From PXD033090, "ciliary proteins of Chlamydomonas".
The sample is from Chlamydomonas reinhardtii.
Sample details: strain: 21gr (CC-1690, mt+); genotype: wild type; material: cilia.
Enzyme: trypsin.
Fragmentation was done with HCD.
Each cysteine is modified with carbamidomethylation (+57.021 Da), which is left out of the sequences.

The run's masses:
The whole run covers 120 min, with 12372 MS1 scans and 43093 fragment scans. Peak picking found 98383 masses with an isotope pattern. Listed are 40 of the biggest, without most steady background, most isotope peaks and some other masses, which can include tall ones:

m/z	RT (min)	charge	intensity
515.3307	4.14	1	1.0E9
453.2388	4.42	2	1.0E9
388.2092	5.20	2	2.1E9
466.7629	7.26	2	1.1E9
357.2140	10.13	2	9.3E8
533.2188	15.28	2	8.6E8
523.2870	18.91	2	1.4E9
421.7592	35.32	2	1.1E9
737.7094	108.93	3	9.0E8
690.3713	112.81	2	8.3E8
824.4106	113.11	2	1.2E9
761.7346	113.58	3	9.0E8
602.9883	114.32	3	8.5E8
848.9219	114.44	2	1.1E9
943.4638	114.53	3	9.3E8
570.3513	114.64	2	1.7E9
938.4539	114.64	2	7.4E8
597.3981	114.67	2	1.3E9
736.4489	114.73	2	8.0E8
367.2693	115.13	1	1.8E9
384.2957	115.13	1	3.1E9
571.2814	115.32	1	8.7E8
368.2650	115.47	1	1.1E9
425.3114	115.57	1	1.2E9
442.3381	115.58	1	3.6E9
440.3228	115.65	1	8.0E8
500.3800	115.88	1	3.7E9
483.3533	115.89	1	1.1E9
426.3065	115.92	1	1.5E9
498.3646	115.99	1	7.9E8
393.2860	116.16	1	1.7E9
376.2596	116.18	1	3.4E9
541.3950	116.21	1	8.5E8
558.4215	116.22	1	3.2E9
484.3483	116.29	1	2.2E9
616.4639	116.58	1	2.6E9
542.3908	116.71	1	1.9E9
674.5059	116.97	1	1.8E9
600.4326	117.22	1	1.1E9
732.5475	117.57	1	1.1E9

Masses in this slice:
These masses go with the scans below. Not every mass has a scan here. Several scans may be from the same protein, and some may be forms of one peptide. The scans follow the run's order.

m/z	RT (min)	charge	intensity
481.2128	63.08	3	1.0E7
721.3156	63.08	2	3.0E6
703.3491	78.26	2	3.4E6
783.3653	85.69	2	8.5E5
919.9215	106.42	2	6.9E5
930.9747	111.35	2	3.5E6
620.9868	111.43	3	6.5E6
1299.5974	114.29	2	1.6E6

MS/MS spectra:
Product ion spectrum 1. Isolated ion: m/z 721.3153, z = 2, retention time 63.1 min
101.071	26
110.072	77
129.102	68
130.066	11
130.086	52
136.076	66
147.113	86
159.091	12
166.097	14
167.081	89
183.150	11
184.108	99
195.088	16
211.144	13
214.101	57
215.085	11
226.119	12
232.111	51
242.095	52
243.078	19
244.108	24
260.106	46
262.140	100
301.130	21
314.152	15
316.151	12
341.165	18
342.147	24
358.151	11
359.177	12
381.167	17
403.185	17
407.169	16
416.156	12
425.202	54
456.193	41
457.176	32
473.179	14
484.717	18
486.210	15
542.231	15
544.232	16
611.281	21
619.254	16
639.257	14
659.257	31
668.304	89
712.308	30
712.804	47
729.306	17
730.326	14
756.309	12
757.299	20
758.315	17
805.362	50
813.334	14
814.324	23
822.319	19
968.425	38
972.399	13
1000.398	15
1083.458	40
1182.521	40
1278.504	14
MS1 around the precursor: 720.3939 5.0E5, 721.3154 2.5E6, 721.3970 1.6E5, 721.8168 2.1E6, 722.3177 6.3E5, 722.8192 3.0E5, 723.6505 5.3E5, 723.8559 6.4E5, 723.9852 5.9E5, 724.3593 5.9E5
Possible identities:
#1 QMVDYHGWYDK | 99%
Labelled peaks: 147.113 = y1+; 262.140 = y2+; 425.202 = y3+; 611.281 = y4+; 668.304 = y5+; 805.362 = y6+; 403.185 = y6++; 968.425 = y7+; 484.717 = y7++; 1083.458 = y8+; 542.231 = y8++; 1182.521 = y9+; 260.106 = b2+; 359.177 = b3+; 129.102 = y1-H2O+; 130.086 = y1-NH3+; 242.095 = b2-H2O+; 243.078 = b2-NH3+; 341.165 = b3-H2O+; 342.147 = b3-NH3+; 456.193 = b4-H2O+; 457.176 = b4-NH3+; 619.254 = b5-H2O+; 756.309 = b6-H2O+; 757.299 = b6-NH3+; 813.334 = b7-H2O+; 814.324 = b7-NH3+; 407.169 = b7-H2O++; 1000.398 = b8-NH3+; 639.257 = b10-H2O++; 101.071 = a1+; 232.111 = a2+; 712.308 = parent-H2O++; 712.804 = parent-NH3++; 195.088 = internal HG; 244.108 = internal GW; 301.130 = internal YH; 358.151 = internal YHG; 381.167 = internal HGW; 416.156 = internal DYH; 473.179 = internal DYHG; 544.232 = internal YHGW; 110.072 = immonium H; 136.076 = immonium Y; 159.091 = immonium W

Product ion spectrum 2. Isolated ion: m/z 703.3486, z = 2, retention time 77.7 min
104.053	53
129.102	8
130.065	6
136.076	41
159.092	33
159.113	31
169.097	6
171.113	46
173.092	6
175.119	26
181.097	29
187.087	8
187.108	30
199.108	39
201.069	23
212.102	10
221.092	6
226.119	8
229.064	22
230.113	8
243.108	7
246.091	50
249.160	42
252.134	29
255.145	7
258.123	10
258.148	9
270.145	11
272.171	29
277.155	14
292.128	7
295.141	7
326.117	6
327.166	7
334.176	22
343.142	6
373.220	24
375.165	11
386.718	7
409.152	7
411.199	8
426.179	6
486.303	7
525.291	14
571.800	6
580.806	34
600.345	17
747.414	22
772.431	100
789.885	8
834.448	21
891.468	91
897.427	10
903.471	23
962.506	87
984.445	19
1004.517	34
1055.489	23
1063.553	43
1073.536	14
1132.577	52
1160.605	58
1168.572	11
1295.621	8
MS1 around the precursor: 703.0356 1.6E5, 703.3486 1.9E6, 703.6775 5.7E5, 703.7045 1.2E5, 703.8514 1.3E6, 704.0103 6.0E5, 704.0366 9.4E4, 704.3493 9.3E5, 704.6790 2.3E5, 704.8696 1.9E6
Possible identities:
#1 MNPTAGSFNITPR | 99%
Labelled peaks: 175.119 = y1+; 272.171 = y2+; 373.220 = y3+; 486.303 = y4+; 600.345 = y5+; 747.414 = y6+; 834.448 = y7+; 891.468 = y8+; 962.506 = y9+; 1063.553 = y10+; 1160.605 = y11+; 580.806 = y11++; 246.091 = b2+; 343.142 = b3+; 255.145 = y2-NH3+; 571.800 = y11-H2O++; 229.064 = b2-NH3+; 326.117 = b3-NH3+; 426.179 = b4-H2O+; 171.113 = internal PT-CO; 173.092 = internal TA; 181.097 = internal PT-H2O; 199.108 = internal PT; 212.102 = internal NP; 230.113 = internal TAG; 252.134 = internal PTA-H2O; 270.145 = internal PTA; 292.128 = internal GSF; 327.166 = internal PTAG; 104.053 = immonium M

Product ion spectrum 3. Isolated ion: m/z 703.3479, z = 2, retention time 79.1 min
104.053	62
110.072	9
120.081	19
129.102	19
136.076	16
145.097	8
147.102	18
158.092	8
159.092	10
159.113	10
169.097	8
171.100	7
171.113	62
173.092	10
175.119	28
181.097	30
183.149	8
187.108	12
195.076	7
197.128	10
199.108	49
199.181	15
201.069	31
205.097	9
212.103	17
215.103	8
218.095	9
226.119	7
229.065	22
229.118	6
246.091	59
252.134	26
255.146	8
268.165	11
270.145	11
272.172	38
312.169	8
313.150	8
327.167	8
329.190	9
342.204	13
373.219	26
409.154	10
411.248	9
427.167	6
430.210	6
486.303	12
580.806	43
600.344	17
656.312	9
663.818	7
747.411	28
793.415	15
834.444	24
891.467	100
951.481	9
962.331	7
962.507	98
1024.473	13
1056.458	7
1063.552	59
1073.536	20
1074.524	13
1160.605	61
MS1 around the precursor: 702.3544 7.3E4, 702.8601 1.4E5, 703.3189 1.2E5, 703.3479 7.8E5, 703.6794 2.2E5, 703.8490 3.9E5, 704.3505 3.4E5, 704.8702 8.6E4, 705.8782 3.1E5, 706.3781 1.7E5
The same precursor as scan 2. The peaks in common include that scan's y5+, y6+, y7+, y8+, y9+, y10+, y11+ and y11++.
Possible identities:
#1 MNPTAGSFNITPR | 99%
Labelled peaks: 175.119 = y1+; 272.172 = y2+; 373.219 = y3+; 486.303 = y4+; 600.344 = y5+; 747.411 = y6+; 834.444 = y7+; 891.467 = y8+; 962.507 = y9+; 1063.552 = y10+; 1160.605 = y11+; 580.806 = y11++; 246.091 = b2+; 158.092 = y1-NH3+; 255.146 = y2-NH3+; 229.065 = b2-NH3+; 427.167 = b4-NH3+; 218.095 = a2+; 145.097 = internal TA-CO; 171.113 = internal PT-CO; 173.092 = internal TA; 181.097 = internal PT-H2O; 199.108 = internal PT; 212.103 = internal NP; 252.134 = internal PTA-H2O; 270.145 = internal PTA; 313.150 = internal NPT; 327.167 = internal PTAG; 104.053 = immonium M; 120.081 = immonium F

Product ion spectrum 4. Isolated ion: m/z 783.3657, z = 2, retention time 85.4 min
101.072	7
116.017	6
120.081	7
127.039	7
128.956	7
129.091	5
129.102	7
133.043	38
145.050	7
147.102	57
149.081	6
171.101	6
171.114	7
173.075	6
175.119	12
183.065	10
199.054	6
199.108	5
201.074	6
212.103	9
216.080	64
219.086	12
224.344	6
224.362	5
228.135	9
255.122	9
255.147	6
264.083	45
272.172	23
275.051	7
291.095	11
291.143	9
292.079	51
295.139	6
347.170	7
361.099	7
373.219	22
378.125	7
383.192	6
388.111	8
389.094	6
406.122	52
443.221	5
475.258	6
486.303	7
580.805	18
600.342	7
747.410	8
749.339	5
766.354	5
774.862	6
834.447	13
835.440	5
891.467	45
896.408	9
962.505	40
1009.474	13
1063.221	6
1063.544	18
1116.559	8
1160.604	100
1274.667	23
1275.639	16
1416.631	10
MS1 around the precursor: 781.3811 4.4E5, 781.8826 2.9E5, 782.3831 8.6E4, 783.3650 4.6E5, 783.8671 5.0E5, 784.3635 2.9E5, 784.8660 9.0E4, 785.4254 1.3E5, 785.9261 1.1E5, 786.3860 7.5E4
Compared with scan 2, this peptide measures about 160.03 Da heavier. Shared peaks include that scan's y5+, y6+, y7+, y8+, y9+, y10+, y11+ and y11++. Moved by the same mass: scan 2's b2+ to 406.122 (b3+ here).
Possible identities:
#1 CMNPTAGSFNITPR | 99%
Labelled peaks: 175.119 = y1+; 272.172 = y2+; 373.219 = y3+; 486.303 = y4+; 600.342 = y5+; 747.410 = y6+; 834.447 = y7+; 891.467 = y8+; 962.505 = y9+; 1063.544 = y10+; 1160.604 = y11+; 580.805 = y11++; 292.079 = b2+; 406.122 = b3+; 255.147 = y2-NH3+; 388.111 = b3-H2O+; 389.094 = b3-NH3+; 133.043 = a1+; 264.083 = a2+; 378.125 = a3+; 171.114 = internal PT-CO; 199.108 = internal PT; 212.103 = internal NP; 228.135 = internal NI; 120.081 = immonium F

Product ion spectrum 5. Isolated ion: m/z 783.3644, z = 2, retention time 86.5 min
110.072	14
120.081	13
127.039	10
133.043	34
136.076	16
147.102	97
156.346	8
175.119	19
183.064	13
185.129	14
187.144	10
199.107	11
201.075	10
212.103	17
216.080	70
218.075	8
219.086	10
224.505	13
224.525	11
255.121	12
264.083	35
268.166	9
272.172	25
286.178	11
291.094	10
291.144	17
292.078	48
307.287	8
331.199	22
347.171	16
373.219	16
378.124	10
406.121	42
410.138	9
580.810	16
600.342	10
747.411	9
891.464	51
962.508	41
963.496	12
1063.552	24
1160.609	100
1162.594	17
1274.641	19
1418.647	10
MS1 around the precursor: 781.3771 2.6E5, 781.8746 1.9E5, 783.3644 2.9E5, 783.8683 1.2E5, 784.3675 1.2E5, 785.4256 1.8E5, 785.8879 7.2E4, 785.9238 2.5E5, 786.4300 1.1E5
Same precursor as scan 4. Shared peaks include that scan's y3+, y5+, y6+, y8+, y9+, y10+, y11+ and y11++.
Possible identities:
#1 CMNPTAGSFNITPR | 99%
Labelled peaks: 175.119 = y1+; 272.172 = y2+; 373.219 = y3+; 600.342 = y5+; 747.411 = y6+; 891.464 = y8+; 962.508 = y9+; 1063.552 = y10+; 1160.609 = y11+; 580.810 = y11++; 1274.641 = y12+; 292.078 = b2+; 406.121 = b3+; 133.043 = a1+; 264.083 = a2+; 378.124 = a3+; 199.107 = internal PT; 212.103 = internal NP; 120.081 = immonium F

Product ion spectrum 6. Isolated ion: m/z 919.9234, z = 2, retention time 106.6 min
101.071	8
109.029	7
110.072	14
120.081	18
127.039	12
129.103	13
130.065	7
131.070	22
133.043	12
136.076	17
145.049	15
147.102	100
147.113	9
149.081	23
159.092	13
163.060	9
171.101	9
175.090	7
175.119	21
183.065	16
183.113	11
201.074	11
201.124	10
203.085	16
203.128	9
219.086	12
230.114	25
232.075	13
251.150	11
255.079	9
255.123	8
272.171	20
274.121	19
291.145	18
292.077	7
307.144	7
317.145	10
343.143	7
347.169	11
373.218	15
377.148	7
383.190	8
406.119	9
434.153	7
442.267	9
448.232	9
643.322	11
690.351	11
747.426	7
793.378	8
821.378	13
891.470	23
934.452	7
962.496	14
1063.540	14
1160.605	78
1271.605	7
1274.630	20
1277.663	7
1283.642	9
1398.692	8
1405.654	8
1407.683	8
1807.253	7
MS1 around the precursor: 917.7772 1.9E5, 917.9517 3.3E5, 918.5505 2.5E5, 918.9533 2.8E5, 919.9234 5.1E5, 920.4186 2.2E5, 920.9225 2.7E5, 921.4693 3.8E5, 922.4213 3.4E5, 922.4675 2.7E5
Relative to scan 4, the neutral mass is about 273.12 Da heavier. Shared peaks include that scan's y1+, y2+, y3+, y8+, y9+, y10+ and y11+.
Possible identities:
#1 MAACMNPTAGSFNITPR | 99%
Labelled peaks: 175.119 = y1+; 272.171 = y2+; 373.218 = y3+; 891.470 = y8+; 962.496 = y9+; 1063.540 = y10+; 1160.605 = y11+; 203.085 = b2+; 274.121 = b3+; 434.153 = b4+; 175.090 = a2+; 230.114 = internal TAG; 317.145 = internal TAGS; 343.143 = internal MNP; 406.119 = internal CMN; 120.081 = immonium F; 133.043 = immonium C(cam)

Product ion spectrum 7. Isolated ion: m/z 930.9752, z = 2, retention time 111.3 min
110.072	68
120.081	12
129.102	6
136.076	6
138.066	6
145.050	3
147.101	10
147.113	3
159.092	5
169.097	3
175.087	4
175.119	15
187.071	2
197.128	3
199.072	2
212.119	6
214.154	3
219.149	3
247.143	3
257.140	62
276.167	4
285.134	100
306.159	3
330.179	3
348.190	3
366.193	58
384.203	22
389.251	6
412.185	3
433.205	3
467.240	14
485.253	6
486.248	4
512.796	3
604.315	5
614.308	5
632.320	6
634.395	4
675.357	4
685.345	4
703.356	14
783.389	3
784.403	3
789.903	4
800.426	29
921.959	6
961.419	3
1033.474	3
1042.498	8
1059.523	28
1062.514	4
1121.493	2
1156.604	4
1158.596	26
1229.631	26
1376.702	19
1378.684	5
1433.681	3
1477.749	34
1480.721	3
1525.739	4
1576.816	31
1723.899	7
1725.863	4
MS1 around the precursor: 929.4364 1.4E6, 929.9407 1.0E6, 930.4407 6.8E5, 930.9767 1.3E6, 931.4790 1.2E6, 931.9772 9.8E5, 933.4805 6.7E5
Possible identities:
#1 HFVTFAVQMPNAEITR | 99%
Labelled peaks: 175.119 = y1+; 276.167 = y2+; 389.251 = y3+; 800.426 = y7+; 1059.523 = y9+; 1229.631 = y11+; 1376.702 = y12+; 1477.749 = y13+; 1576.816 = y14+; 1723.899 = y15+; 285.134 = b2+; 384.203 = b3+; 485.253 = b4+; 632.320 = b5+; 703.356 = b6+; 1042.498 = y9-NH3+; 366.193 = b3-H2O+; 467.240 = b4-H2O+; 614.308 = b5-H2O+; 685.345 = b6-H2O+; 257.140 = a2+; 219.149 = internal FV-CO; 247.143 = internal FV; 330.179 = internal FVT-H2O; 348.190 = internal FVT; 412.185 = internal PNAE; 110.072 = immonium H; 120.081 = immonium F

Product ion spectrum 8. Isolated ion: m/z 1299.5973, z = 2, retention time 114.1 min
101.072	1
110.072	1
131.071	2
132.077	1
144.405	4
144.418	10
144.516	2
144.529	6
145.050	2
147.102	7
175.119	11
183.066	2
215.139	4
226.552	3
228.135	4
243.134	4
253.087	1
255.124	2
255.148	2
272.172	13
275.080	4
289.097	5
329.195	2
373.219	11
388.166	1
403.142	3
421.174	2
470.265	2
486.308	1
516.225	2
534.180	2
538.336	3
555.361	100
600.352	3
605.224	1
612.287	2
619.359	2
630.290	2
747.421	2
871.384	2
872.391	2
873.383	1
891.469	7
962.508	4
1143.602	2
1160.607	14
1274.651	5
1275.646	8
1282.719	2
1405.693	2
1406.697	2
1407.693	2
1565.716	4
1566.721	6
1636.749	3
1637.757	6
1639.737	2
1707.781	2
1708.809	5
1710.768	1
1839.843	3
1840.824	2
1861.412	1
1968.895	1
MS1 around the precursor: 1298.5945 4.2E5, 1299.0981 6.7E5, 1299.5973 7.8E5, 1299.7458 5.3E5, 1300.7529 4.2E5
Possible identities:
#1 EIINCQMAACMNPTAGSFNITPR isolated at M+2 | 99%
Labelled peaks: 175.119 = y1+; 272.172 = y2+; 373.219 = y3+; 486.308 = y4+; 600.352 = y5+; 747.421 = y6+; 891.469 = y8+; 962.508 = y9+; 1160.607 = y11+; 1274.651 = y12+; 1405.693 = y13+; 1565.716 = y14+; 1636.749 = y15+; 1707.781 = y16+; 243.134 = b2+; 470.265 = b4+; 630.290 = b5+; 255.148 = y2-NH3+; 612.287 = b5-H2O+; 871.384 = b7-H2O+; 215.139 = a2+; 388.166 = internal INC; 403.142 = internal NCQ; 516.225 = internal INCQ; 534.180 = internal NCQM; 101.072 = immonium Q; 872.391 = b7-H2O+ 13C; 1275.646 = y12+ 13C; 1406.697 = y13+ 13C; 1407.693 = y13+ 13C2; 1566.721 = y14+ 13C; 1637.757 = y15+ 13C

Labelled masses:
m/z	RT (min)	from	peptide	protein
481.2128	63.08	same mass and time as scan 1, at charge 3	QMVDYHGWYDK	ODA4
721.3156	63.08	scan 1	QMVDYHGWYDK	ODA4
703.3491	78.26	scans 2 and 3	MNPTAGSFNITPR	ODA4
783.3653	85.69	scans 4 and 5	CMNPTAGSFNITPR	ODA4
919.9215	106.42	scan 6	MAACMNPTAGSFNITPR	ODA4
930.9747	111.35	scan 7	HFVTFAVQMPNAEITR	ODA4
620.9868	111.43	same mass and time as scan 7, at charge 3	HFVTFAVQMPNAEITR	ODA4
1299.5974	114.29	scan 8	EIINCQMAACMNPTAGSFNITPR isolated at M+2	ODA4

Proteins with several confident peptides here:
- Scans 1, 2, 3, 4, 5, 6, 7 and 8: 6 peptides of Dynein beta chain, flagellar outer arm (ODA4, Q39565). These scans cover residues 2618-2628, 2635-2657 and 2661-2676 of its 4568 residues.